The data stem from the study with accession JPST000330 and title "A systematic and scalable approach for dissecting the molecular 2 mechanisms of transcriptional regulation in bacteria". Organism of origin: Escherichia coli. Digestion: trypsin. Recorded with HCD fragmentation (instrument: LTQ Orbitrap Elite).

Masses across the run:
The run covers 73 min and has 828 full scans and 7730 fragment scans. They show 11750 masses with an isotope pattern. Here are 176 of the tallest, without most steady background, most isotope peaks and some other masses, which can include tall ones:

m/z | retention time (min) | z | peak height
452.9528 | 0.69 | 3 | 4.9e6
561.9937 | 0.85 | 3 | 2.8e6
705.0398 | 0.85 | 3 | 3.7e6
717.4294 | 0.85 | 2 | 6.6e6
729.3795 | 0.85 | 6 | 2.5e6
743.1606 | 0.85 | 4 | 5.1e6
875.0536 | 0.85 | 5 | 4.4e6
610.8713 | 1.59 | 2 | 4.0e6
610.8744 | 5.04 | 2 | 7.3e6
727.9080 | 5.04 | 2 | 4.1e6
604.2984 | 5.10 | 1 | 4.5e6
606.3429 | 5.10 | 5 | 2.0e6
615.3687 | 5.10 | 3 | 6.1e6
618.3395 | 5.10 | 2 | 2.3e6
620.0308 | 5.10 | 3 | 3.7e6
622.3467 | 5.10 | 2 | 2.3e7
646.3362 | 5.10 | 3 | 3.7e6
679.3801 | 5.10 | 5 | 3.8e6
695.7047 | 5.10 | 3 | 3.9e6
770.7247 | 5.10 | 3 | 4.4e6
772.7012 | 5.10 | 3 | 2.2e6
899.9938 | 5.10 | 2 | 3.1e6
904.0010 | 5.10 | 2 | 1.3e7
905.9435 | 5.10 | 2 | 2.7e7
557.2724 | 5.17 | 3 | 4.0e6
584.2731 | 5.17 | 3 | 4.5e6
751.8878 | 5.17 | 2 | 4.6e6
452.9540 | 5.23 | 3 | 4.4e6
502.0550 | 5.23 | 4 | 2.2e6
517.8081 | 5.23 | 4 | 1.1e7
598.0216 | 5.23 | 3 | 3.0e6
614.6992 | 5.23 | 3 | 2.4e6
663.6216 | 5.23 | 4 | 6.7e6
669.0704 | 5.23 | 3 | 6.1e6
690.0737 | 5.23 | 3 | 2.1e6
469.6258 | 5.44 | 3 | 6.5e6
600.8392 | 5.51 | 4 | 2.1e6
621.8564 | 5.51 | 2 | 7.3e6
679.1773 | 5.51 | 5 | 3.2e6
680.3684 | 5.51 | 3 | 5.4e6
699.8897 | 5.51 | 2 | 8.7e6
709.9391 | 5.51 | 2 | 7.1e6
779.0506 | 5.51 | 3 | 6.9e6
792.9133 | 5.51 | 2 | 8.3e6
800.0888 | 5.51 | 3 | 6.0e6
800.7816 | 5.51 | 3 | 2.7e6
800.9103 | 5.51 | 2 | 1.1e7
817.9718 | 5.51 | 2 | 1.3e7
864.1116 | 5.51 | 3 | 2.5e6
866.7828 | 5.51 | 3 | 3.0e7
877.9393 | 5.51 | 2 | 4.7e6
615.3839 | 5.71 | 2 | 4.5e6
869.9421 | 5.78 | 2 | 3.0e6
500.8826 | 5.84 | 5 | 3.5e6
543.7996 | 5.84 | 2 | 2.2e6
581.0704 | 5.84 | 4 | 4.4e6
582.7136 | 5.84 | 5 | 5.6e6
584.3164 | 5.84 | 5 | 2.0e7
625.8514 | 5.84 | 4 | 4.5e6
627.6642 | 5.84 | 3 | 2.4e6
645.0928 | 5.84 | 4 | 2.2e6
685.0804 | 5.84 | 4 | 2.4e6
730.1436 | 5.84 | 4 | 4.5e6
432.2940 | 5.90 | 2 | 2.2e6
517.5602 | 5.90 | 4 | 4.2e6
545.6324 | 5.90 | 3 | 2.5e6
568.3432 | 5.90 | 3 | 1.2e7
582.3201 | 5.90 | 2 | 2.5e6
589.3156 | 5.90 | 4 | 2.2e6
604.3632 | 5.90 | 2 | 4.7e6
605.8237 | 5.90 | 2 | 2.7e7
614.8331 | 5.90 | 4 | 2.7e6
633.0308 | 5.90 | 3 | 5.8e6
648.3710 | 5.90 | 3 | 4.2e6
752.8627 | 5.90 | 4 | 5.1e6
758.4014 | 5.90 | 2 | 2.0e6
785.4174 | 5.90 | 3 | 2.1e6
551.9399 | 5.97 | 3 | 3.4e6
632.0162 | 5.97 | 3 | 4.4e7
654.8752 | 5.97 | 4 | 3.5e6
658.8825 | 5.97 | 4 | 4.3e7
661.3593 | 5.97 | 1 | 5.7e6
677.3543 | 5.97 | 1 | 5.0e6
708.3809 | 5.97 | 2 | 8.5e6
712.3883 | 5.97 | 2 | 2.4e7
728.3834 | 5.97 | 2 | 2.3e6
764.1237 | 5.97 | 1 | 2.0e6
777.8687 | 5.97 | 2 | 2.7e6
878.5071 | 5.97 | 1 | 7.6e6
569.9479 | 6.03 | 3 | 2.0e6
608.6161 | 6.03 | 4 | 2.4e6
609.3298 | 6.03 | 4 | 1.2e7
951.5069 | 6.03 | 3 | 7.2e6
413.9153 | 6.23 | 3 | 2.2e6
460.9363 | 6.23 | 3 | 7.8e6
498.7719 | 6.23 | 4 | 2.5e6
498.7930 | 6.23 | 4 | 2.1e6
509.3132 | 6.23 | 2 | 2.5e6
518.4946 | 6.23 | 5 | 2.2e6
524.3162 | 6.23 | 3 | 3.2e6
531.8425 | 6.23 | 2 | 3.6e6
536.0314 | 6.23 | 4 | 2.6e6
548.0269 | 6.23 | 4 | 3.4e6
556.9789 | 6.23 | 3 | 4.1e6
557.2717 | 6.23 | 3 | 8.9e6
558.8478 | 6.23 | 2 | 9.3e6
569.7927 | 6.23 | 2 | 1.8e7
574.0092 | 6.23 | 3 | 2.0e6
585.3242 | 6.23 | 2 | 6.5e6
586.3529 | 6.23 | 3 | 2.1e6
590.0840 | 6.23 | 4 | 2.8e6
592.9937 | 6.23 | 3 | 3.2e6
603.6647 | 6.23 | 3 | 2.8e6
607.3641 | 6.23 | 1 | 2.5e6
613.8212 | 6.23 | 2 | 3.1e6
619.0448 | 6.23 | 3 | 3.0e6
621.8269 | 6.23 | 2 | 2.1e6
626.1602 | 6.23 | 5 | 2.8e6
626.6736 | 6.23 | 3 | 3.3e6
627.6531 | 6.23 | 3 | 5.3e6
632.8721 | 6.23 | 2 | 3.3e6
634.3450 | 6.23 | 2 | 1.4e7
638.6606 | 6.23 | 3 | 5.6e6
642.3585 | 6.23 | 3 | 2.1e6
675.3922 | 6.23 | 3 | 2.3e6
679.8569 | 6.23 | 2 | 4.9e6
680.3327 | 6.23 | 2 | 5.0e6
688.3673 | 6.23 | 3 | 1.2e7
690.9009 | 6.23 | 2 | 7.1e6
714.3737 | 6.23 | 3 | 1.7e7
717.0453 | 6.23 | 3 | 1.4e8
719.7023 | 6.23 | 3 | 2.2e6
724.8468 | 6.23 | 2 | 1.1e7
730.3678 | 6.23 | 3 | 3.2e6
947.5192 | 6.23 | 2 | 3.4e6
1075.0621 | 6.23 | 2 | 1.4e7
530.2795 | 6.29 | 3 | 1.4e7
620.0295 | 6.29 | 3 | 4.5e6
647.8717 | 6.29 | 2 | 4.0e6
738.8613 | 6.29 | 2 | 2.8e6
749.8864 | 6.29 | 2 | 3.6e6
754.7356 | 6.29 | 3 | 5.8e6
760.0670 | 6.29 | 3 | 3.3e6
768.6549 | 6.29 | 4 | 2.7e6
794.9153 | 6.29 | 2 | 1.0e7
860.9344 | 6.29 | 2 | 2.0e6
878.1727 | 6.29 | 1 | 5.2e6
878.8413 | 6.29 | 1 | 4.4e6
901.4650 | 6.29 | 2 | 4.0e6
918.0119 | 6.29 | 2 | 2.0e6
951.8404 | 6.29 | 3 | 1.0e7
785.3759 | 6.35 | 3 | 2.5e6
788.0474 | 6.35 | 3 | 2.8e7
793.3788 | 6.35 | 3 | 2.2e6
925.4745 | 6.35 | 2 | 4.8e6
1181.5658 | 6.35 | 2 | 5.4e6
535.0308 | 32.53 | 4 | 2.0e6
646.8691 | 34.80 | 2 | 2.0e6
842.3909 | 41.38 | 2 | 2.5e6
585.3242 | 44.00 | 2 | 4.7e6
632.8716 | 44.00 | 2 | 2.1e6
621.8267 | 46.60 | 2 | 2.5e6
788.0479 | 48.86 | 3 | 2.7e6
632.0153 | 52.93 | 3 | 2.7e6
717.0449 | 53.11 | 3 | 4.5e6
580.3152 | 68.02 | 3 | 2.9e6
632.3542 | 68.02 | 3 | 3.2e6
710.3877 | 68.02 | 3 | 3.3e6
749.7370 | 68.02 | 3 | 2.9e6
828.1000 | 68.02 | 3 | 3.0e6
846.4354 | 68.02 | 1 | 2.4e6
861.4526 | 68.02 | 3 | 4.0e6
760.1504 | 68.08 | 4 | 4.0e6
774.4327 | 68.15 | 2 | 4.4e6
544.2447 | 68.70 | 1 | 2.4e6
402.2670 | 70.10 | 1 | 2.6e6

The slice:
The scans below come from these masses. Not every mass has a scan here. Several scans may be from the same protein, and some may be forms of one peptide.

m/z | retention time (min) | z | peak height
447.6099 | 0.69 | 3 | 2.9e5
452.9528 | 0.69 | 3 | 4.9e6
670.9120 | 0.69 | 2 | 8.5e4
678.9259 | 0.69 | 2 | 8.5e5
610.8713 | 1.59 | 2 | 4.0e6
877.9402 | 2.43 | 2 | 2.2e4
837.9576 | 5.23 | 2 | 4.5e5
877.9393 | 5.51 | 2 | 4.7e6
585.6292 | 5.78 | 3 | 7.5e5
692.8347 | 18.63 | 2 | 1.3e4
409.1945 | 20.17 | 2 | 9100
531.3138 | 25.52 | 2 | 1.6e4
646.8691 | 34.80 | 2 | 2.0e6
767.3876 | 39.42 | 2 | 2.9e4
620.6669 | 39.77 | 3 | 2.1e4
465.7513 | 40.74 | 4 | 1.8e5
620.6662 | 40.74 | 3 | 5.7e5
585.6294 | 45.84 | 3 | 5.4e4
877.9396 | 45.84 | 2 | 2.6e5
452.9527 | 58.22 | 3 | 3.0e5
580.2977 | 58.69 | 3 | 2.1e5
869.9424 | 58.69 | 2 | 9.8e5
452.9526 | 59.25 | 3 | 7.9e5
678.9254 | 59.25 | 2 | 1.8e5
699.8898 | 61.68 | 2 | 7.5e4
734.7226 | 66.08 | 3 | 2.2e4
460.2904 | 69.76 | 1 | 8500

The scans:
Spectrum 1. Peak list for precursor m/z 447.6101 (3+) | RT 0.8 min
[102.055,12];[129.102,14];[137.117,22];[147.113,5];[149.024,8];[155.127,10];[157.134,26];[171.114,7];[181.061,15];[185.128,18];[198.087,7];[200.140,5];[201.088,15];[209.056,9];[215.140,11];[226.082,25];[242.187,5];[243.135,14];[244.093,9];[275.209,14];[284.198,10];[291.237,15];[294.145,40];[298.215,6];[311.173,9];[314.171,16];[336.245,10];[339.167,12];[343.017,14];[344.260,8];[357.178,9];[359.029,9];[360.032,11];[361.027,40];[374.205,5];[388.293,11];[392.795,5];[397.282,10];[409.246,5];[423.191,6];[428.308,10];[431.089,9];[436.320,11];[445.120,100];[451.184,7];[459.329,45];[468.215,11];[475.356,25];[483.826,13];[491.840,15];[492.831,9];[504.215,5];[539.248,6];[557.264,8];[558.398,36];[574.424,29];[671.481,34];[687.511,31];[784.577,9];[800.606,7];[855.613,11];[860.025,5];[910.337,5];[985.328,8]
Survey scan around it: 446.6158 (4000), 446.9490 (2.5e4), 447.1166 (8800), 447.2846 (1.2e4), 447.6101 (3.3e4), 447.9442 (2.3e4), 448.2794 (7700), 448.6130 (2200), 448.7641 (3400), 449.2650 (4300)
Fragment assignments: 147.113: y1 +K, 275.209: y2 +K, 388.293: y3 +L, 459.329: y4 +A, 558.398: y5 +V, 671.481: y6 +L, 336.245: y6^2, 784.577: y7 +L, 855.613: y8 +A, 428.308: y8^2, 492.831: y9^2 +E, 244.093: b2 +EN, 357.178: b3 +L, 557.264: b5 +EA, 129.102: y1-H2O, 483.826: y9-H2O^2, 226.082: b2-H2O, 339.167: b3-H2O, 468.215: b4-H2O, 539.248: b5-H2O, 102.055: a1, 284.198: internal LVA, 298.215: internal ALL, 314.171: internal LEA, 397.282: internal ALLV
Likeliest peptide: ENLEALLVALKK, 99%
Source protein: Large ribosomal subunit protein uL1 (rplA, P0A7L2)

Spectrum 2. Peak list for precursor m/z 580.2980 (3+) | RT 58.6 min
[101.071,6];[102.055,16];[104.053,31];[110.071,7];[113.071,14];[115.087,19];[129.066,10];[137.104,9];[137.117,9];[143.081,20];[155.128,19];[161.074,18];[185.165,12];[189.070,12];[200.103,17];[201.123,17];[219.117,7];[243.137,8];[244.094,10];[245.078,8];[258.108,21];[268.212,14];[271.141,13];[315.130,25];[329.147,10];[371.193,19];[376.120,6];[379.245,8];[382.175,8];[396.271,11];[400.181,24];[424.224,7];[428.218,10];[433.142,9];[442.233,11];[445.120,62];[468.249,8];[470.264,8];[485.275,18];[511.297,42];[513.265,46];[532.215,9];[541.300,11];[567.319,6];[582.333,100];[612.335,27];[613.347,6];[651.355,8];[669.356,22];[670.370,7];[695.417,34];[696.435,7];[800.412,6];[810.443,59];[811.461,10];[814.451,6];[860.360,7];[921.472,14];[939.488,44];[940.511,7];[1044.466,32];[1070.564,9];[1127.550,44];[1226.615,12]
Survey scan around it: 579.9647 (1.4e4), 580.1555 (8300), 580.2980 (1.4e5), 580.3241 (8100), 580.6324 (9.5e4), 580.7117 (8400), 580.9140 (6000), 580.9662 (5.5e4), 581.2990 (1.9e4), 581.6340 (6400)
Fragment assignments: 155.128: y1 +K[Label:13C(6)15N(2)], 268.212: y2 +I, 396.271: y3 +Q, 511.297: y4 +D, 582.333: y5 +A, 695.417: y6 +L, 810.443: y7 +D, 939.488: y8 +E, 1127.550: y10 +GM, 1226.615: y11 +V, 143.081: b2 +AA, 200.103: b3 +G, 271.141: b4 +A, 400.181: b5 +E, 513.265: b6 +L, 612.335: b7 +V, 669.356: b8 +G, 1044.466: b11 +MED, 137.117: y1-H2O, 379.245: y3-NH3, 921.472: y8-H2O, 382.175: b5-H2O, 115.087: a2, 129.066: internal AG, 161.074: internal GM-CO, 189.070: internal GM, 244.094: internal DQ, 245.078: internal ED, 258.108: internal GAE, 315.130: internal ADQ, 329.147: internal AGAE, 371.193: internal GAEL, 376.120: internal MED, 433.142: internal GMED, 101.071: Imm-Q, 102.055: Imm-E, 104.053: Imm-M
Likeliest peptide: AAGAELVGMEDLADQIK[Label:13C(6)15N(2)], 99%
Source protein: Large ribosomal subunit protein uL1 (rplA, P0A7L2)

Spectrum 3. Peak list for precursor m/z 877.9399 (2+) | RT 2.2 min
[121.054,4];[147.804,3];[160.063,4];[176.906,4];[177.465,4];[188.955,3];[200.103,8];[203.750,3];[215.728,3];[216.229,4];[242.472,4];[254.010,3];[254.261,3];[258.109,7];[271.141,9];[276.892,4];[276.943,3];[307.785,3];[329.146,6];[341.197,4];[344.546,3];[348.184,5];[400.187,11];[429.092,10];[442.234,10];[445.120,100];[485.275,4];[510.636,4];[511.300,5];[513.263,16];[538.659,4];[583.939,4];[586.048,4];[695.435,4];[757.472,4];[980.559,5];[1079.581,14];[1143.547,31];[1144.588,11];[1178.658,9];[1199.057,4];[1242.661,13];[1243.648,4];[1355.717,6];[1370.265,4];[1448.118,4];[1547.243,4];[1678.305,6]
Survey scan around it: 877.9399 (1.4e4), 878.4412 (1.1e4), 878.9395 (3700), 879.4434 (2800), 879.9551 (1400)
Against scan 2, the neutral mass is about 15.99 Da heavier. Shared peaks include scan 2's b3, b4, b5, b6 and y4. Moved by the same mass: that scan's y10 to 1143.547.
Fragment assignments: 511.300: y4, 1143.547: y10, 1355.717: y12 +LV, 200.103: b3 +AAG, 271.141: b4 +A, 400.187: b5 +E, 513.263: b6 +L, 485.275: a6, 258.109: internal GAE, 329.146: internal AGAE
Likeliest peptide: AAGAELVGM[Oxidation]EDLADQIK[Label:13C(6)15N(2)], 80% or something else, 20%
Source protein: Large ribosomal subunit protein uL1 (rplA, P0A7L2), if the peptide is right

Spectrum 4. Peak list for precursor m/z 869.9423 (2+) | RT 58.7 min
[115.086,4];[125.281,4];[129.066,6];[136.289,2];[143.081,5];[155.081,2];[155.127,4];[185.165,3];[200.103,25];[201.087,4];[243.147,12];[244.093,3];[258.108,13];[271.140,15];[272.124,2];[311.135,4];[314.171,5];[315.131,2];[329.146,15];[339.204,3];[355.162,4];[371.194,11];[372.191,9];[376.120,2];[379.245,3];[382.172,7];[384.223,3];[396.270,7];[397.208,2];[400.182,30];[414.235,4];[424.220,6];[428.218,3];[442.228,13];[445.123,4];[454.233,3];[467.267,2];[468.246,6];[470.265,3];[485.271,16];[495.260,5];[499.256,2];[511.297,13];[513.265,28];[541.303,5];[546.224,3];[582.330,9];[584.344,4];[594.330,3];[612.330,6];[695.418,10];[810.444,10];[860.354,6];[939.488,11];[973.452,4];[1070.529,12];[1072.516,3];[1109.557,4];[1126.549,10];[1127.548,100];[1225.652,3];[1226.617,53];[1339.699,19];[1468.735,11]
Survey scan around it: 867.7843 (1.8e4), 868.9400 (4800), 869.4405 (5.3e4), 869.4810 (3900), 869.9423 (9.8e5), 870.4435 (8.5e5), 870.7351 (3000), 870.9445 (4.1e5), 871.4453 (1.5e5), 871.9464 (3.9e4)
The same neutral mass as scan 2, at another charge and at about the same time. The peaks in common include scan 2's y3, y4, y5, y6, y7, y8, y10 and y11.
Fragment assignments: 155.127: y1 +K[Label:13C(6)15N(2)], 396.270: y3 +QI, 511.297: y4 +D, 582.330: y5 +A, 695.418: y6 +L, 810.444: y7 +D, 939.488: y8 +E, 1070.529: y9 +M, 1127.548: y10 +G, 1226.617: y11 +V, 1339.699: y12 +L, 1468.735: y13 +E, 143.081: b2 +AA, 200.103: b3 +G, 271.140: b4 +A, 400.182: b5 +E, 513.265: b6 +L, 612.330: b7 +V, 379.245: y3-NH3, 382.172: b5-H2O, 495.260: b6-H2O, 594.330: b7-H2O, 115.086: a2, 243.147: a4, 372.191: a5, 485.271: a6, 129.066: internal AG, 201.087: internal AE, 244.093: internal DQ, 258.108: internal GAE, 314.171: internal AEL, 315.131: internal ADQ, 329.146: internal AGAE, 371.194: internal GAEL, 376.120: internal MED
Likeliest peptide: AAGAELVGMEDLADQIK[Label:13C(6)15N(2)], 99%
Source protein: Large ribosomal subunit protein uL1 (rplA, P0A7L2)

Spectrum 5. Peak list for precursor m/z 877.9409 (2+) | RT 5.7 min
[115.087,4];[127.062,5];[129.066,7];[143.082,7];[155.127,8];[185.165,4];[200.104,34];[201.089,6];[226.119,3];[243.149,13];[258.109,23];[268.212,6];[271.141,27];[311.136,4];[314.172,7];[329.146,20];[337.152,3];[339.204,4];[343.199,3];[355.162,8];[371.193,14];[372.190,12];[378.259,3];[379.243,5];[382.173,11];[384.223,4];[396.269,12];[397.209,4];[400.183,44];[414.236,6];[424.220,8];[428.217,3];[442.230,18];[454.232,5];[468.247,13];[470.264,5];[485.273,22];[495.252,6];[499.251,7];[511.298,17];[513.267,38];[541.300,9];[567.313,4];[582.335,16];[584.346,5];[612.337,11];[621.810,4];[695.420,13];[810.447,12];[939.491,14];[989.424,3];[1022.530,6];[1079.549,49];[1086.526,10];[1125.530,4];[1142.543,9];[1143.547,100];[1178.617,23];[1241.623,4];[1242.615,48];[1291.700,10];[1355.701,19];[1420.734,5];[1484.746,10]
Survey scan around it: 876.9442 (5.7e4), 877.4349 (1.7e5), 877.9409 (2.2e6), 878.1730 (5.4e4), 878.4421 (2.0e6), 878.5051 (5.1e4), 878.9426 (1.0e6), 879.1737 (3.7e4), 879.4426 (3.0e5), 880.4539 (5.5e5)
Compared with scan 2, this peptide measures about 16.00 Da heavier. Recurring here: that scan's y1, y2, y3, y4, y5, y6, y7 and y8. Moved by the same mass: scan 2's y10 to 1143.547, y11 to 1242.615.
Fragment assignments: 155.127: y1 +K[Label:13C(6)15N(2)], 268.212: y2 +I, 396.269: y3 +Q, 511.298: y4 +D, 582.335: y5 +A, 695.420: y6 +L, 810.447: y7 +D, 939.491: y8 +E, 1086.526: y9 +M[Oxidation], 1143.547: y10 +G, 1242.615: y11 +V, 621.810: y11^2, 1355.701: y12 +L, 1484.746: y13 +E, 143.082: b2 +AA, 200.104: b3 +G, 271.141: b4 +A, 400.183: b5 +E, 513.267: b6 +L, 612.337: b7 +V, 378.259: y3-H2O, 379.243: y3-NH3, 1022.530: y9-CH4SO, 1079.549: y10-CH4SO, 1125.530: y10-H2O, 1178.617: y11-CH4SO, 1291.700: y12-CH4SO, 382.173: b5-H2O, 495.252: b6-H2O, 115.087: a2, 372.190: a5, 485.273: a6, 584.346: a7, 129.066: internal AG, 201.089: internal AE, 258.109: internal GAE, 314.172: internal AEL, 329.146: internal AGAE, 371.193: internal GAEL, 428.217: internal LADQ
Likeliest peptide: AAGAELVGM[Oxidation]EDLADQIK[Label:13C(6)15N(2)], 99%
Source protein: Large ribosomal subunit protein uL1 (rplA, P0A7L2)

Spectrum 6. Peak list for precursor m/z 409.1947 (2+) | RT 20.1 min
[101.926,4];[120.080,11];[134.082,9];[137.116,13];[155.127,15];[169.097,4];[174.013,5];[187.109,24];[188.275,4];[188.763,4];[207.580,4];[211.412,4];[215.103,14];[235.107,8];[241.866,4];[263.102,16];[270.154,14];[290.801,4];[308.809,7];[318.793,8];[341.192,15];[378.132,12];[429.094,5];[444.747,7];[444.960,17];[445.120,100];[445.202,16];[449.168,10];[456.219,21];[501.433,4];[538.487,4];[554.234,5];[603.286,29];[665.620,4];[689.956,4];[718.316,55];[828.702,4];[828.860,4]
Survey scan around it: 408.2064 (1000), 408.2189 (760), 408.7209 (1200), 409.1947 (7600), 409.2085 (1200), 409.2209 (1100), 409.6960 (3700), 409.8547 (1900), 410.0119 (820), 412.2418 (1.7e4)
Fragment assignments: 155.127: y1 +K[Label:13C(6)15N(2)], 270.154: y2 +D, 341.192: y3 +A, 456.219: y4 +D, 603.286: y5 +F, 718.316: y6 +D, 215.103: b2 +VD, 137.116: y1-H2O, 187.109: a2, 235.107: internal DF-CO, 263.102: internal DF, 378.132: internal DFD, 449.168: internal DFDA, 120.080: Imm-F
Likeliest peptide: VDFDADK[Label:13C(6)15N(2)], 99%
Source protein: Large ribosomal subunit protein uL1 (rplA, P0A7L2)

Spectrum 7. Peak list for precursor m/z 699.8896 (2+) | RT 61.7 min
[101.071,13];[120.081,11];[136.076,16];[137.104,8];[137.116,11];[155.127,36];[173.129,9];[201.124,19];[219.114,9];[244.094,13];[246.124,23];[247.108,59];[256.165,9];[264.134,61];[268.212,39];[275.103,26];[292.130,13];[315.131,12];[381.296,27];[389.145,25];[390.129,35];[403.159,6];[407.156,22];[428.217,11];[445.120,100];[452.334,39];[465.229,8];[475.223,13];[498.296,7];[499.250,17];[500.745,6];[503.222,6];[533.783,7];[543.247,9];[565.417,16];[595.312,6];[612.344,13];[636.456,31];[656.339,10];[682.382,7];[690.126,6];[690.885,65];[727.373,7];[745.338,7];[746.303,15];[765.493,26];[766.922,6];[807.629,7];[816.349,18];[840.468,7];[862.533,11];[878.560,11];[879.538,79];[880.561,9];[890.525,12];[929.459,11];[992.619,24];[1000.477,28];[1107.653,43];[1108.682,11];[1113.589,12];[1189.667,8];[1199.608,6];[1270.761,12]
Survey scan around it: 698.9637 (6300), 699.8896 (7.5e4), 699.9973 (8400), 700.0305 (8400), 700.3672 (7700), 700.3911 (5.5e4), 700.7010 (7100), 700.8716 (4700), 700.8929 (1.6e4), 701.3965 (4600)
Fragment assignments: 155.127: y1 +K[Label:13C(6)15N(2)], 268.212: y2 +L, 381.296: y3 +L, 452.334: y4 +A, 565.417: y5 +I, 636.456: y6 +A, 765.493: y7 +E, 879.538: y8 +N, 992.619: y9 +I, 1107.653: y10 +D, 292.130: b2 +QY, 407.156: b3 +D, 137.116: y1-H2O, 275.103: b2-NH3, 389.145: b3-H2O, 390.129: b3-NH3, 746.303: b6-NH3, 816.349: b7-H2O, 1000.477: b9-H2O, 101.071: a1, 264.134: a2, 690.885: precursor-H2O^2, 244.094: internal NE, 256.165: internal AIA, 315.131: internal NEA, 428.217: internal INEA, 136.076: Imm-Y
Likeliest peptide: QYDINEAIALLK[Label:13C(6)15N(2)], 99%
Source protein: Large ribosomal subunit protein uL1 (rplA, P0A7L2)

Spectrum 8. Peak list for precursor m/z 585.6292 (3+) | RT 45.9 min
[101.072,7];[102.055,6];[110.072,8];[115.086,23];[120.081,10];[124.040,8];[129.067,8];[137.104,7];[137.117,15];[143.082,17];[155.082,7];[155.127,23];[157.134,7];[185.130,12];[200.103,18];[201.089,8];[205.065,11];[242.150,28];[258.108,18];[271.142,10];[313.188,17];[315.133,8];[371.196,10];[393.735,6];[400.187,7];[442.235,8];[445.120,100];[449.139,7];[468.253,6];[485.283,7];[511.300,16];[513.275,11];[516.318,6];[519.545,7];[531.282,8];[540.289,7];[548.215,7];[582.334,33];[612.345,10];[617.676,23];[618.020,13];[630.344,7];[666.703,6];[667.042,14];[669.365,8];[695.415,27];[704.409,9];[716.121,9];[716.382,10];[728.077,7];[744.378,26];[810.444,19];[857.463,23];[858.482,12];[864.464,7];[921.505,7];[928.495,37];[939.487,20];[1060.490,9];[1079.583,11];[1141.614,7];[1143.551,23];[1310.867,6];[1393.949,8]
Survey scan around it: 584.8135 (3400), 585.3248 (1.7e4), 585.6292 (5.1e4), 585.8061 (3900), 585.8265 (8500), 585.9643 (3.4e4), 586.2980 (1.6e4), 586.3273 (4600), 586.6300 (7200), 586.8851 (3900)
Same neutral mass as scan 5, at another charge, but 40 min later. Recurring here: scan 5's b7, y1, y4, y5, y6, y7, y8 and y10.
Fragment assignments: 155.127: y1 +K[Label:13C(6)15N(2)], 511.300: y4 +DQI, 582.334: y5 +A, 695.415: y6 +L, 810.444: y7 +D, 939.487: y8 +E, 1143.551: y10 +GM[Oxidation], 143.082: b2 +AA, 200.103: b3 +G, 271.142: b4 +A, 400.187: b5 +E, 513.275: b6 +L, 612.345: b7 +V, 669.365: b8 +G, 137.117: y1-H2O, 115.086: a2, 258.108: internal GAE, 315.133: internal ADQ, 371.196: internal GAEL, 449.139: internal GM[Oxidation]ED, 101.072: Imm-Q, 102.055: Imm-E
Likeliest peptide: AAGAELVGM[Oxidation]EDLADQIK[Label:13C(6)15N(2)], 99%
Source protein: Large ribosomal subunit protein uL1 (rplA, P0A7L2)

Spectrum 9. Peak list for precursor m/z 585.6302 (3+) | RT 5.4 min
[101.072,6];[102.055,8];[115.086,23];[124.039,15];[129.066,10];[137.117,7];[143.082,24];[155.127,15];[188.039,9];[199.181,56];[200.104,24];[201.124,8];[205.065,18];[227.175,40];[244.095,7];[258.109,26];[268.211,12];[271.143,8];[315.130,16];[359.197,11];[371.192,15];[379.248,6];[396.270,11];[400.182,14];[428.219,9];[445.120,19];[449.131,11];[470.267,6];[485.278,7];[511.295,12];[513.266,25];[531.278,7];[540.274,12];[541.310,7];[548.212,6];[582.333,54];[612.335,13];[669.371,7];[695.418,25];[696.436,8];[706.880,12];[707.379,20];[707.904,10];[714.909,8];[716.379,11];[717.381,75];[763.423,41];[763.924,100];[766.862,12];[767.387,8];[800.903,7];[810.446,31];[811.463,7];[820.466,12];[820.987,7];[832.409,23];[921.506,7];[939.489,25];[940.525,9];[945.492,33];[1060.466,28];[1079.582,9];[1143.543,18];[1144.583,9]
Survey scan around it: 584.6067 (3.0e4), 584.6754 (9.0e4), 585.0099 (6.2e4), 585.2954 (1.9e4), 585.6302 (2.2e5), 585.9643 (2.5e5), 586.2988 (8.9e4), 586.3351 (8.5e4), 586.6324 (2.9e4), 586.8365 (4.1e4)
Same neutral mass as scan 5, in a different charge state and at about the same time. The peaks in common include that scan's y2, y3, y4, y5, y6, y7, y8 and y10.
Fragment assignments: 155.127: y1 +K[Label:13C(6)15N(2)], 268.211: y2 +I, 396.270: y3 +Q, 511.295: y4 +D, 582.333: y5 +A, 695.418: y6 +L, 810.446: y7 +D, 939.489: y8 +E, 1143.543: y10 +GM[Oxidation], 143.082: b2 +AA, 200.104: b3 +G, 271.143: b4 +A, 400.182: b5 +E, 513.266: b6 +L, 612.335: b7 +V, 1060.466: b11, 137.117: y1-H2O, 379.248: y3-NH3, 115.086: a2, 258.109: internal GAE, 315.130: internal ADQ, 371.192: internal GAEL, 449.131: internal GM[Oxidation]ED, 101.072: Imm-Q, 102.055: Imm-E
Likeliest peptide: AAGAELVGM[Oxidation]EDLADQIK[Label:13C(6)15N(2)], 99%
Source protein: Large ribosomal subunit protein uL1 (rplA, P0A7L2)

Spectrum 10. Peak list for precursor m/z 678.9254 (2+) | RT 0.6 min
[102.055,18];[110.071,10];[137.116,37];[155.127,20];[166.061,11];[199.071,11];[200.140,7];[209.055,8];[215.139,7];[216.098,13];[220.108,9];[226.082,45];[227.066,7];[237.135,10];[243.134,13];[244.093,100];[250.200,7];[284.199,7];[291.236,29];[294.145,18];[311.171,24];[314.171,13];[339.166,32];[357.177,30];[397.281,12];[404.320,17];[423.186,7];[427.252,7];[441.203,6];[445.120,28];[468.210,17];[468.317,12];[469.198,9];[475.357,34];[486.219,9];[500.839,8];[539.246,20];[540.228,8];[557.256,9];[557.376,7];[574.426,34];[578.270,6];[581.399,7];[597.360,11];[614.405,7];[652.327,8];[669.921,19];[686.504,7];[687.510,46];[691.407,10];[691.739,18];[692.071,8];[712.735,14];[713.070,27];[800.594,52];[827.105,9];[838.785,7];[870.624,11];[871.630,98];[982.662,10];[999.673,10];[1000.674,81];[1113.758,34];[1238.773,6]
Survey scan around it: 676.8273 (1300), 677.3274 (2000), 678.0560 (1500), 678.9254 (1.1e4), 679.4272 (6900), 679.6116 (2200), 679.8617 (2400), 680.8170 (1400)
Compared with scan 1, the neutral mass is about 16.03 Da heavier. Recurring here: scan 1's b2, b3 and b5. Moved by the same mass: scan 1's y2 to 291.236, y3 to 404.320, y4 to 475.357, y5 to 574.426, y6 to 687.510.
Fragment assignments: 155.127: y1 +K[Label:13C(6)15N(2)], 291.236: y2 +K[Label:13C(6)15N(2)], 404.320: y3 +L, 475.357: y4 +A, 574.426: y5 +V, 687.510: y6 +L, 800.594: y7 +L, 871.630: y8 +A, 1000.674: y9 +E, 500.839: y9^2, 1113.758: y10 +L, 614.405: y11^2 +N, 244.093: b2 +EN, 357.177: b3 +L, 486.219: b4 +E, 557.256: b5 +A, 137.116: y1-H2O, 982.662: y9-H2O, 226.082: b2-H2O, 227.066: b2-NH3, 339.166: b3-H2O, 468.210: b4-H2O, 469.198: b4-NH3, 539.246: b5-H2O, 540.228: b5-NH3, 652.327: b6-H2O, 102.055: a1, 216.098: a2, 669.921: precursor-H2O^2, 215.139: internal LE-CO, 243.134: internal LE, 250.200: internal LK[Label:13C(6)15N(2)], 284.199: internal LVA, 314.171: internal LEA, 397.281: internal ALLV, 427.252: internal LEAL
Likeliest peptide: ENLEALLVALK[Label:13C(6)15N(2)]K[Label:13C(6)15N(2)], 99%
Source protein: Large ribosomal subunit protein uL1 (rplA, P0A7L2)

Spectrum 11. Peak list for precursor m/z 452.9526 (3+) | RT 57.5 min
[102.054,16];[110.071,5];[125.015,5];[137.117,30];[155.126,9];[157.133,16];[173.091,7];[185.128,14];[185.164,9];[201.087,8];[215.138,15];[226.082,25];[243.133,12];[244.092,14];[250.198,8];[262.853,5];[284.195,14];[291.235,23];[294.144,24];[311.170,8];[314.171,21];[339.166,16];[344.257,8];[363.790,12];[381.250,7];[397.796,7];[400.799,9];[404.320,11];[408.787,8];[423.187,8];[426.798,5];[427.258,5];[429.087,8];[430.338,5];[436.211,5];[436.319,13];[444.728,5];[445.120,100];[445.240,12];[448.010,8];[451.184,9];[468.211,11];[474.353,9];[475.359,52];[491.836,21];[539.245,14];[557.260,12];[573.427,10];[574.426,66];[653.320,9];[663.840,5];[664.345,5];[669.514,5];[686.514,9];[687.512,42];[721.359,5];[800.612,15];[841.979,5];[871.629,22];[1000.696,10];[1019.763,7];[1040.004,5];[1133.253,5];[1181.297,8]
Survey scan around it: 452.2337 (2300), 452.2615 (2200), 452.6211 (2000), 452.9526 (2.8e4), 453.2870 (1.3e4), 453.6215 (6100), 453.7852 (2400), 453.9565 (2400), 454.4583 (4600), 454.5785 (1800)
Same neutral mass as scan 10, in a different charge state, but 57 min later. The peaks in common include that scan's b5, y1, y2, y3, y4, y5, y6 and y8.
Fragment assignments: 155.126: y1 +K[Label:13C(6)15N(2)], 291.235: y2 +K[Label:13C(6)15N(2)], 404.320: y3 +L, 475.359: y4 +A, 574.426: y5 +V, 687.512: y6 +L, 344.257: y6^2, 400.799: y7^2 +L, 871.629: y8 +A, 436.319: y8^2, 244.092: b2 +EN, 557.260: b5 +LEA, 137.117: y1-H2O, 491.836: y9-H2O^2, 226.082: b2-H2O, 339.166: b3-H2O, 468.211: b4-H2O, 539.245: b5-H2O, 653.320: b6-NH3, 102.054: a1, 157.133: internal AL-CO, 173.091: internal EA-CO, 185.128: internal AL, 201.087: internal EA, 215.138: internal LE-CO, 243.133: internal LE, 250.198: internal LK[Label:13C(6)15N(2)], 284.195: internal LVA, 314.171: internal LEA
Likeliest peptide: ENLEALLVALK[Label:13C(6)15N(2)]K[Label:13C(6)15N(2)], 99%
Source protein: Large ribosomal subunit protein uL1 (rplA, P0A7L2)

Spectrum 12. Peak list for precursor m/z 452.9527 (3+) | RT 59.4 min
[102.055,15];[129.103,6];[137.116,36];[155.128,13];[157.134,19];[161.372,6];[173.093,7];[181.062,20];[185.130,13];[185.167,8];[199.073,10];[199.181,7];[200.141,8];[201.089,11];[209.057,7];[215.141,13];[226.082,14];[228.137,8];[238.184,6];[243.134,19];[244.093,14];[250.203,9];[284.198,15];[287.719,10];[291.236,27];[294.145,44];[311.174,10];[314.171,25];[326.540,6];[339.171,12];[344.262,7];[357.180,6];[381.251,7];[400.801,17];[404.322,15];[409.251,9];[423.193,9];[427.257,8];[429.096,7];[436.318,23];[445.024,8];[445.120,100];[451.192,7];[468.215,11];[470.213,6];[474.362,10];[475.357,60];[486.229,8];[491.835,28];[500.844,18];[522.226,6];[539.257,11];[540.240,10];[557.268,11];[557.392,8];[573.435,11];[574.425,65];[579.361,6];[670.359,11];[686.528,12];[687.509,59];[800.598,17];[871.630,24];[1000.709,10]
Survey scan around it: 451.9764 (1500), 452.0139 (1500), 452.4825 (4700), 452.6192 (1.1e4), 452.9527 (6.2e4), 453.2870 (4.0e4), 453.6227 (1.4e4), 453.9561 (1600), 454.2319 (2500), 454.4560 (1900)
The same neutral mass as scan 10, in a different charge state, but 59 min later. Shared peaks include that scan's y2, y3, y4, y5, y6, y7, y8 and y9^2.
Fragment assignments: 155.128: y1 +K[Label:13C(6)15N(2)], 291.236: y2 +K[Label:13C(6)15N(2)], 404.322: y3 +L, 475.357: y4 +A, 238.184: y4^2, 574.425: y5 +V, 287.719: y5^2, 687.509: y6 +L, 344.262: y6^2, 800.598: y7 +L, 400.801: y7^2, 871.630: y8 +A, 436.318: y8^2, 500.844: y9^2 +E, 557.392: y10^2 +L, 244.093: b2 +EN, 357.180: b3 +L, 137.116: y1-H2O, 491.835: y9-H2O^2, 226.082: b2-H2O, 339.171: b3-H2O, 468.215: b4-H2O, 540.240: b5-NH3, 102.055: a1, 157.134: internal AL-CO, 173.093: internal EA-CO, 185.130: internal AL, 200.141: internal NL-CO, 201.089: internal EA, 215.141: internal LE-CO, 228.137: internal NL, 243.134: internal LE, 250.203: internal LK[Label:13C(6)15N(2)], 284.198: internal LVA, 314.171: internal LEA, 427.257: internal LEAL
Likeliest peptide: ENLEALLVALK[Label:13C(6)15N(2)]K[Label:13C(6)15N(2)], 99%
Source protein: Large ribosomal subunit protein uL1 (rplA, P0A7L2)

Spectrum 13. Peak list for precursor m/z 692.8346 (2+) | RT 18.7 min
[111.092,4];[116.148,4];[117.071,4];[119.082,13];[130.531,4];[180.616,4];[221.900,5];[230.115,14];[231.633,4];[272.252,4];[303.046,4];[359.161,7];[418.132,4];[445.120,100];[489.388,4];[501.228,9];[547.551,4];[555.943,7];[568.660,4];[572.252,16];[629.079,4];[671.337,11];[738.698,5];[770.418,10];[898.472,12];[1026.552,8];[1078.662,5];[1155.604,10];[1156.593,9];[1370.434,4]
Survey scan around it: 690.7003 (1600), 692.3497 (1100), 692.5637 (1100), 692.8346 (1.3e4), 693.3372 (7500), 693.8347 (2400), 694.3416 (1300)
Fragment assignments: 501.228: y4, 572.252: y5 +A, 671.337: y6 +V, 770.418: y7 +V, 898.472: y8 +Q, 230.115: b2 +TQ, 359.161: b3 +E
Likeliest peptide: TQEQQVVAAC[Carbamidomethyl]DK[Label:13C(6)15N(2)], 99%
Source protein: Transaldolase A (talA, P0A869)

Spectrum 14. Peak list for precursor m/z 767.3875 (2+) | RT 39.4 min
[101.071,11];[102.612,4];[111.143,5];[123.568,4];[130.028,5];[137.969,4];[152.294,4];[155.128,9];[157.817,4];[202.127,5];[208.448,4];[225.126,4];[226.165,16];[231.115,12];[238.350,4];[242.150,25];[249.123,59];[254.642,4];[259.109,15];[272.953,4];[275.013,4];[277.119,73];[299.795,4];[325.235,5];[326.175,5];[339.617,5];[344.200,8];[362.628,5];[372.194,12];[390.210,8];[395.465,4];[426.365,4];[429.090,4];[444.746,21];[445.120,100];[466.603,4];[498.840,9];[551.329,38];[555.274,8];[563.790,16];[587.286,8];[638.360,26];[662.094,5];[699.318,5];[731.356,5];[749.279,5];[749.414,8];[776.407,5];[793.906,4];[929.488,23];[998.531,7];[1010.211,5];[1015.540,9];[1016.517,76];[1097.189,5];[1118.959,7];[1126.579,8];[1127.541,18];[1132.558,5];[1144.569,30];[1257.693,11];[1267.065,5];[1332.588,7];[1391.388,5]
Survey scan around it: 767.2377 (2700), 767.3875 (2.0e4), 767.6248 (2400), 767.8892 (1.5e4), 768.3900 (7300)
Fragment assignments: 155.128: y1 +K[Label:13C(6)15N(2)], 226.165: y2 +A, 325.235: y3 +V, 551.329: y5 +PE, 638.360: y6 +S, 929.488: y8 +YQ, 1016.517: y9 +S, 1144.569: y10 +Q, 277.119: b2 +EF, 1126.579: y10-H2O, 1127.541: y10-NH3, 563.790: y10-H2O^2, 259.109: b2-H2O, 372.194: b3-H2O, 587.286: b5-H2O, 249.123: a2, 242.150: internal LQ, 326.175: internal PEV, 101.071: Imm-Q
Likeliest peptide: EFLQSYQSPEVAK[Label:13C(6)15N(2)], 99%
Source protein: Lipoprotein 28 (nlpA, Q8XC50)

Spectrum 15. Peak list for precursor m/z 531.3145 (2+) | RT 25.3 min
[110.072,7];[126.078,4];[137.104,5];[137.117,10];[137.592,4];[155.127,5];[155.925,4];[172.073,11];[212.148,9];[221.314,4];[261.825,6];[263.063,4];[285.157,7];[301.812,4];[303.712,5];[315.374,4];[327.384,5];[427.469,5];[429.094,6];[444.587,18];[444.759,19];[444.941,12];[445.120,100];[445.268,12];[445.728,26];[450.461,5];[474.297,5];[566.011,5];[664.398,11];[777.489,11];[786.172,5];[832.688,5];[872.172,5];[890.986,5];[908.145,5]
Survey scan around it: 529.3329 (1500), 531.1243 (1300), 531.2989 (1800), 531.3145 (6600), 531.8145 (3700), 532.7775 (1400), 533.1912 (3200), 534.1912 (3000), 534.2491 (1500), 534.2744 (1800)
Fragment assignments: 155.127: y1 +K[Label:13C(6)15N(2)], 212.148: y2 +G, 664.398: y6, 777.489: y7 +I, 474.297: y9^2 +GI, 172.073: b2 +NG, 285.157: b3 +I, 137.117: y1-H2O, 110.072: Imm-H
Likeliest peptide: NGIIHTTIGK[Label:13C(6)15N(2)], 99%
Source protein: Large ribosomal subunit protein uL1 (rplA, P0A7L2)

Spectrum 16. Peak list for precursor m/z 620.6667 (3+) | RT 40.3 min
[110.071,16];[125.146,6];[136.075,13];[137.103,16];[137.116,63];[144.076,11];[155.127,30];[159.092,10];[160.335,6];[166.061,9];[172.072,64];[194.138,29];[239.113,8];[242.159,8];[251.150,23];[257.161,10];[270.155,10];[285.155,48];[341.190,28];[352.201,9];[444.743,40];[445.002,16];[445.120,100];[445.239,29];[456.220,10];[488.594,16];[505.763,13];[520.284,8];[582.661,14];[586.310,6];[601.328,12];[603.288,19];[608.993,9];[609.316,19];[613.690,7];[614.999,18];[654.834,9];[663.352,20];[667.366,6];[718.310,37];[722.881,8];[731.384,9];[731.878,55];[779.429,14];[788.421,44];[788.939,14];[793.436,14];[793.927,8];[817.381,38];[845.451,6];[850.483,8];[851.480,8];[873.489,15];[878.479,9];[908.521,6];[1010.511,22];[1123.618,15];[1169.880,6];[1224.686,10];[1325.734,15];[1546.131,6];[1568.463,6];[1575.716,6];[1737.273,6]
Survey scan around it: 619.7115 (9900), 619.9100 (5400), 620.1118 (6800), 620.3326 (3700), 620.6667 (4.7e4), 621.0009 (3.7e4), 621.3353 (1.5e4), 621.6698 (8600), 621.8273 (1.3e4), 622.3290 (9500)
Against scan 15, this peptide measures about 798.36 Da heavier. Shared peaks include scan 15's b2, b3 and y1. Moved by the same mass, divided by the ion's charge: that scan's y2 to 1010.511 (y9 here), y9^2 to 873.489 (y16^2 here).
Fragment assignments: 155.127: y1 +K[Label:13C(6)15N(2)], 270.155: y2 +D, 341.190: y3 +A, 456.220: y4 +D, 603.288: y5 +F, 718.310: y6 +D, 817.381: y7 +V, 1010.511: y9 +GK[Label:13C(6)15N(2)], 505.763: y9^2, 1123.618: y10 +I, 663.352: y12^2 +TT, 731.878: y13^2 +H, 788.421: y14^2 +I, 873.489: y16^2 +GI, 172.072: b2 +NG, 285.155: b3 +I, 850.483: b8, 137.116: y1-H2O, 654.834: y12-NH3^2, 722.881: y13-H2O^2, 779.429: y14-H2O^2, 445.239: b9-H2O^2, 144.076: a2, 257.161: a3, 614.999: precursor-NH3^3, 194.138: internal GK[Label:13C(6)15N(2)], 239.113: internal HT, 251.150: internal IH, 352.201: internal IHT, 110.071: Imm-H, 851.480: b8 iso1
Likeliest peptide: NGIIHTTIGK[Label:13C(6)15N(2)]VDFDADK[Label:13C(6)15N(2)], 99%
Source protein: Large ribosomal subunit protein uL1 (rplA, P0A7L2)

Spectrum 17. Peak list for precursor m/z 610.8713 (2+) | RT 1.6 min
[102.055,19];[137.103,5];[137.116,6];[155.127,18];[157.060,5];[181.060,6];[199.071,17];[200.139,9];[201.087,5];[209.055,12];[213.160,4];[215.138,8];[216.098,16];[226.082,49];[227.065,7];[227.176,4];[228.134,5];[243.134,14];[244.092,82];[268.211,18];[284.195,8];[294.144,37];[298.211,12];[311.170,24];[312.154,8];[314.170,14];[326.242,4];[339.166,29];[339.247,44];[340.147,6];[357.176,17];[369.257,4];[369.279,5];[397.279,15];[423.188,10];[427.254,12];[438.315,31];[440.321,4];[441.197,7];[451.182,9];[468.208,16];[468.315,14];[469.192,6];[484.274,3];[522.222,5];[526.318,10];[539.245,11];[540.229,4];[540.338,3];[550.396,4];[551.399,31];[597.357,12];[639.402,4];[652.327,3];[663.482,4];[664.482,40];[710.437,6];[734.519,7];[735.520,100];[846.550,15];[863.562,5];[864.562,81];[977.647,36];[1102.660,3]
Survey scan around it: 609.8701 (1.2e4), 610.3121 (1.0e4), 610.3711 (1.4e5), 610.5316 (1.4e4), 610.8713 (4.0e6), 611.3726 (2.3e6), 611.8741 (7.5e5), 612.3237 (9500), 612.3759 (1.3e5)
Against scan 11, this peptide measures about 136.11 Da lighter. Recurring here: scan 11's b2 and y1. Shifted by that mass: that scan's y3 to 268.211 (y2 here), y4 to 339.247 (y3 here), y5 to 438.315 (y4 here), y6 to 551.399 (y5 here), y8 to 735.520 (y7 here).
Fragment assignments: 155.127: y1 +K[Label:13C(6)15N(2)], 268.211: y2 +L, 339.247: y3 +A, 438.315: y4 +V, 551.399: y5 +L, 664.482: y6 +L, 735.520: y7 +A, 864.562: y8 +E, 977.647: y9 +L, 244.092: b2 +EN, 357.176: b3 +L, 137.116: y1-H2O, 846.550: y8-H2O, 226.082: b2-H2O, 227.065: b2-NH3, 339.166: b3-H2O, 340.147: b3-NH3, 468.208: b4-H2O, 469.192: b4-NH3, 539.245: b5-H2O, 540.229: b5-NH3, 652.327: b6-H2O, 102.055: a1, 216.098: a2, 200.139: internal NL-CO, 201.087: internal EA, 213.160: internal LV, 215.138: internal LE-CO, 227.176: internal LL, 228.134: internal NL, 243.134: internal LE, 284.195: internal LVA, 298.211: internal ALL, 314.170: internal LEA, 326.242: internal LLV, 397.279: internal ALLV, 427.254: internal LEAL
Likeliest peptide: ENLEALLVALK[Label:13C(6)15N(2)], 99%
Source protein: Large ribosomal subunit protein uL1 (rplA, P0A7L2)

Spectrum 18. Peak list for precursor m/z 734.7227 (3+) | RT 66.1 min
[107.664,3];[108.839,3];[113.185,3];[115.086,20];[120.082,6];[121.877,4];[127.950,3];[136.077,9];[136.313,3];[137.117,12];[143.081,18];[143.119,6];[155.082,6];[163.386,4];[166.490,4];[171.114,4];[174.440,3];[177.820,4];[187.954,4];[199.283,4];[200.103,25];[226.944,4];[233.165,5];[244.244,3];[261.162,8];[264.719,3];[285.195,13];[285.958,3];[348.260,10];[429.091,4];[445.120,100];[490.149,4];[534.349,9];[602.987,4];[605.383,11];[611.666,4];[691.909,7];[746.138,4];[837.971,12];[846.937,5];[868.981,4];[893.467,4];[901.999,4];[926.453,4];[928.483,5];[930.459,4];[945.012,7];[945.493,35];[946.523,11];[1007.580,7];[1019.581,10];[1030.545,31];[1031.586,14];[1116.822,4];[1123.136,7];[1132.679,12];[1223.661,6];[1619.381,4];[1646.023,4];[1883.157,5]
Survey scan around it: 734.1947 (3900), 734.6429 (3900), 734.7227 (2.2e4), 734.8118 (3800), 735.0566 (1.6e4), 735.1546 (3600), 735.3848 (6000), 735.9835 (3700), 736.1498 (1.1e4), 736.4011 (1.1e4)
Fragment assignments: 348.260: y3 +GK[Label:13C(6)15N(2)]K[Label:13C(6)15N(2)], 605.383: y5 +AW, 945.493: y16^2, 1030.545: y18^2 +GL, 143.081: b2 +AA, 200.103: b3 +G, 137.117: y1-H2O, 893.467: y15-NH3^2, 115.086: a2, 136.077: Imm-Y
Likeliest peptide: AAGLSQYEHLIDDAIAWGK[Label:13C(6)15N(2)]K[Label:13C(6)15N(2)], 70% or something else, 30%
Source protein: Transaldolase A (talA, P0A869), if the peptide is right

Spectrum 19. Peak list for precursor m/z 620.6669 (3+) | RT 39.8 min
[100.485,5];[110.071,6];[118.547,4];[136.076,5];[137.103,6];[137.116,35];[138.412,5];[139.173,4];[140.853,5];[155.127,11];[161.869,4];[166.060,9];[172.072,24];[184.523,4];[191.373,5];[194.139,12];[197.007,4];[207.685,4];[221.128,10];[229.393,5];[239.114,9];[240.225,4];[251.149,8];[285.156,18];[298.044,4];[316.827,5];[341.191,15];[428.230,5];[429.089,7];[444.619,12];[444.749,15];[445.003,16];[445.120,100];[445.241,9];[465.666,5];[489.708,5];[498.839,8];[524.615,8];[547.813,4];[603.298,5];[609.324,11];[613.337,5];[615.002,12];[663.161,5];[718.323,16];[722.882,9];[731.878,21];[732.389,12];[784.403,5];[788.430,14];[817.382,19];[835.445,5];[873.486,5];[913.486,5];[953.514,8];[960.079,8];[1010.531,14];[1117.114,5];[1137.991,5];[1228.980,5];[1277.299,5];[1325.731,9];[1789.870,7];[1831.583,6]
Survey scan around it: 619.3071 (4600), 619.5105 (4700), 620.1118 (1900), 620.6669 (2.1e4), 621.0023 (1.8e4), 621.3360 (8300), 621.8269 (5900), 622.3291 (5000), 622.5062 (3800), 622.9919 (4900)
The same precursor as scan 16. Recurring here: scan 16's b3, y1, y3, y6, y7, y13^2, y14^2 and y16^2.
Fragment assignments: 155.127: y1 +K[Label:13C(6)15N(2)], 341.191: y3 +AD, 718.323: y6 +DFD, 817.382: y7 +V, 731.878: y13^2, 788.430: y14^2 +I, 873.486: y16^2 +GI, 172.072: b2 +NG, 285.156: b3 +I, 137.116: y1-H2O, 722.882: y13-H2O^2, 445.241: b9-H2O^2, 110.071: Imm-H
Likeliest peptide: NGIIHTTIGK[Label:13C(6)15N(2)]VDFDADK[Label:13C(6)15N(2)], 99%
Source protein: Large ribosomal subunit protein uL1 (rplA, P0A7L2)

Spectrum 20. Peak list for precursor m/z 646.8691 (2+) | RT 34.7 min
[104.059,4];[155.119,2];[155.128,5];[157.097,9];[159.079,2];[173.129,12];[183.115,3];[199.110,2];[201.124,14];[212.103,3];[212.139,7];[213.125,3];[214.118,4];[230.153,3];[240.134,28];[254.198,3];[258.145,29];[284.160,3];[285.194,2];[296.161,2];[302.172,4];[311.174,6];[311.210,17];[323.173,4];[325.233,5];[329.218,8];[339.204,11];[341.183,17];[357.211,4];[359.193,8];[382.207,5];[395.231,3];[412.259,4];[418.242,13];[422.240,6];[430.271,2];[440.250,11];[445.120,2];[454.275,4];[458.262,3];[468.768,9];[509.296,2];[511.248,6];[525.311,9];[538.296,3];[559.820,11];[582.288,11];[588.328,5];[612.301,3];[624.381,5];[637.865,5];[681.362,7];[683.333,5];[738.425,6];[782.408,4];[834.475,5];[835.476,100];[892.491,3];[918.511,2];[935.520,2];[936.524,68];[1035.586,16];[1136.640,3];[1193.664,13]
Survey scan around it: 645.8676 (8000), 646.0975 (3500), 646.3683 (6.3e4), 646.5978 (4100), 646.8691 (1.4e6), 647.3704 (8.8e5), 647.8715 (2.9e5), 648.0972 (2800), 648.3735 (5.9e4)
Fragment assignments: 155.128: y1 +K[Label:13C(6)15N(2)], 254.198: y2 +V, 325.233: y3 +A, 454.275: y4 +E, 525.311: y5 +A, 624.381: y6 +V, 738.425: y7 +N, 835.476: y8 +P, 418.242: y8^2, 936.524: y9 +T, 468.768: y9^2, 1035.586: y10 +V, 1136.640: y11 +T, 1193.664: y12 +G, 157.097: b2 +VG, 258.145: b3 +T, 357.211: b4 +V, 458.262: b5 +T, 918.511: y9-H2O, 509.296: y10-H2O^2, 559.820: y11-H2O^2, 588.328: y12-H2O^2, 240.134: b3-H2O, 339.204: b4-H2O, 440.250: b5-H2O, 230.153: a3, 329.218: a4, 637.865: precursor-H2O^2, 173.129: internal TV-CO, 183.115: internal TV-H2O, 199.110: internal TP, 201.124: internal TV, 212.103: internal PN, 214.118: internal NV, 284.160: internal TVT-H2O, 302.172: internal TVT, 311.174: internal PNV, 359.193: internal GTVT, 382.207: internal PNVA, 511.248: internal PNVAE, 582.288: internal PNVAEA
Likeliest peptide: VGTVTPNVAEAVK[Label:13C(6)15N(2)], 99%
Source protein: Large ribosomal subunit protein uL1 (rplA, P0A7L2)

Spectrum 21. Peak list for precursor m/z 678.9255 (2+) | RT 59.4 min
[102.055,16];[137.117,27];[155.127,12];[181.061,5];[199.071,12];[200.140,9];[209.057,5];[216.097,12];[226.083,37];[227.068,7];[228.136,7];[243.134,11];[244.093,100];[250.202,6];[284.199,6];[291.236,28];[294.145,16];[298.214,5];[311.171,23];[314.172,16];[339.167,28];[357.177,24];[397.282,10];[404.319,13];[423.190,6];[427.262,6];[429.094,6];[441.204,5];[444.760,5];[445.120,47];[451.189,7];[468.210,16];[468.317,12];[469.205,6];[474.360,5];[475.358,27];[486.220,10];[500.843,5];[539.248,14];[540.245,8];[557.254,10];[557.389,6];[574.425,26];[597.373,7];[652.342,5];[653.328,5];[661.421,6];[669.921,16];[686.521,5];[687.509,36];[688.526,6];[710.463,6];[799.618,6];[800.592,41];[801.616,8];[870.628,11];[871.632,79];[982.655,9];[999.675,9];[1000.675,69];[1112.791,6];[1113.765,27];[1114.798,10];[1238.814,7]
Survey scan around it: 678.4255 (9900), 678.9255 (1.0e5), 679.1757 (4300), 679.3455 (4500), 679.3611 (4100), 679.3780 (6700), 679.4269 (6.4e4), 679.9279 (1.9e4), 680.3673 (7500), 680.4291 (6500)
The same neutral mass as scan 12, at another charge and at about the same time. Recurring here: that scan's y3, y4, y5, y6, y7, y8, y9^2 and y10^2.
Fragment assignments: 155.127: y1 +K[Label:13C(6)15N(2)], 291.236: y2 +K[Label:13C(6)15N(2)], 404.319: y3 +L, 475.358: y4 +A, 574.425: y5 +V, 687.509: y6 +L, 800.592: y7 +L, 871.632: y8 +A, 1000.675: y9 +E, 500.843: y9^2, 1113.765: y10 +L, 557.389: y10^2, 244.093: b2 +EN, 357.177: b3 +L, 486.220: b4 +E, 557.254: b5 +A, 137.117: y1-H2O, 982.655: y9-H2O, 226.083: b2-H2O, 227.068: b2-NH3, 339.167: b3-H2O, 468.210: b4-H2O, 539.248: b5-H2O, 102.055: a1, 216.097: a2, 669.921: precursor-H2O^2, 200.140: internal NL-CO, 228.136: internal NL, 243.134: internal LE, 250.202: internal LK[Label:13C(6)15N(2)], 284.199: internal LVA, 298.214: internal ALL, 314.172: internal LEA, 397.282: internal ALLV
Likeliest peptide: ENLEALLVALK[Label:13C(6)15N(2)]K[Label:13C(6)15N(2)], 99%
Source protein: Large ribosomal subunit protein uL1 (rplA, P0A7L2)

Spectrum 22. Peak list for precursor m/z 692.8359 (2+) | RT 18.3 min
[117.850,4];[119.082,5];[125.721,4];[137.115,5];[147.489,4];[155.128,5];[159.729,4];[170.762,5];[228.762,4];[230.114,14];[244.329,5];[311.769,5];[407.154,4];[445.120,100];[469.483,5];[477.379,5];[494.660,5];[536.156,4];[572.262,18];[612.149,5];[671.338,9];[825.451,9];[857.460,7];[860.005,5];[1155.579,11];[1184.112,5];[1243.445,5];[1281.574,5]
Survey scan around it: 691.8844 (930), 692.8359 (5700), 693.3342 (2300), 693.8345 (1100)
The same precursor as scan 13 and at about the same time. Shared peaks include that scan's b2, y5 and y6.
Fragment assignments: 155.128: y1 +K[Label:13C(6)15N(2)], 572.262: y5, 671.338: y6 +V, 230.114: b2 +TQ, 137.115: y1-H2O
Likeliest peptide: TQEQQVVAAC[Carbamidomethyl]DK[Label:13C(6)15N(2)], 80% or something else, 20%
Source protein: Transaldolase A (talA, P0A869), if the peptide is right

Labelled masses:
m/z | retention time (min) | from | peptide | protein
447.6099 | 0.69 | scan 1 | ENLEALLVALKK | rplA
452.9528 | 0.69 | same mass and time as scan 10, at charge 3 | ENLEALLVALK[Label:13C(6)15N(2)]K[Label:13C(6)15N(2)] | rplA
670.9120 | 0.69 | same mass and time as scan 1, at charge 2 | ENLEALLVALKK | rplA
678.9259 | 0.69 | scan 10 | ENLEALLVALK[Label:13C(6)15N(2)]K[Label:13C(6)15N(2)] | rplA
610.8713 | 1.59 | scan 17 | ENLEALLVALK[Label:13C(6)15N(2)] | rplA
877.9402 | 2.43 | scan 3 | AAGAELVGM[Oxidation]EDLADQIK[Label:13C(6)15N(2)] (uncertain) | rplA, if the peptide is right
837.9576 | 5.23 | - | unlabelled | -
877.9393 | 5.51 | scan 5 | AAGAELVGM[Oxidation]EDLADQIK[Label:13C(6)15N(2)] | rplA
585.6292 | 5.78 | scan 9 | AAGAELVGM[Oxidation]EDLADQIK[Label:13C(6)15N(2)] | rplA
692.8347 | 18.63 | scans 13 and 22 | TQEQQVVAAC[Carbamidomethyl]DK[Label:13C(6)15N(2)] | talA
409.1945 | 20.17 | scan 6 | VDFDADK[Label:13C(6)15N(2)] | rplA
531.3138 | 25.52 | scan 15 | NGIIHTTIGK[Label:13C(6)15N(2)] | rplA
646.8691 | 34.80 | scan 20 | VGTVTPNVAEAVK[Label:13C(6)15N(2)] | rplA
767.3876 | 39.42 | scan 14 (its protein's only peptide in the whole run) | EFLQSYQSPEVAK[Label:13C(6)15N(2)] | nlpA (rests on one peptide)
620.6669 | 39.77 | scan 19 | NGIIHTTIGK[Label:13C(6)15N(2)]VDFDADK[Label:13C(6)15N(2)] | rplA
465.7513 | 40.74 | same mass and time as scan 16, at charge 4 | NGIIHTTIGK[Label:13C(6)15N(2)]VDFDADK[Label:13C(6)15N(2)] | rplA
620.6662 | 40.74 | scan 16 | NGIIHTTIGK[Label:13C(6)15N(2)]VDFDADK[Label:13C(6)15N(2)] | rplA
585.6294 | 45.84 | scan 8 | AAGAELVGM[Oxidation]EDLADQIK[Label:13C(6)15N(2)] | rplA
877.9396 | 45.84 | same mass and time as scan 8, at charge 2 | AAGAELVGM[Oxidation]EDLADQIK[Label:13C(6)15N(2)] | rplA
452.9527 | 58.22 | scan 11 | ENLEALLVALK[Label:13C(6)15N(2)]K[Label:13C(6)15N(2)] | rplA
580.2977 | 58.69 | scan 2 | AAGAELVGMEDLADQIK[Label:13C(6)15N(2)] | rplA
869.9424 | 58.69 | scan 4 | AAGAELVGMEDLADQIK[Label:13C(6)15N(2)] | rplA
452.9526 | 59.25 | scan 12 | ENLEALLVALK[Label:13C(6)15N(2)]K[Label:13C(6)15N(2)] | rplA
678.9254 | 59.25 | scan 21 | ENLEALLVALK[Label:13C(6)15N(2)]K[Label:13C(6)15N(2)] | rplA
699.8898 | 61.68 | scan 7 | QYDINEAIALLK[Label:13C(6)15N(2)] | rplA
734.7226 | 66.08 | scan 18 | AAGLSQYEHLIDDAIAWGK[Label:13C(6)15N(2)]K[Label:13C(6)15N(2)] (uncertain) | talA, if the peptide is right
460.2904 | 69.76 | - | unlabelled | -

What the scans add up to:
- Scans 1, 2, 4, 5, 6, 7, 8, 9, 10, 11, 12, 15, 16, 17, 19, 20 and 21: 8 peptides of Large ribosomal subunit protein uL1 (rplA, P0A7L2). These scans cover residues 20-31, 89-105, 142-154, 168-184 and 187-198 of its 234 residues. Scan 3 may belong here too.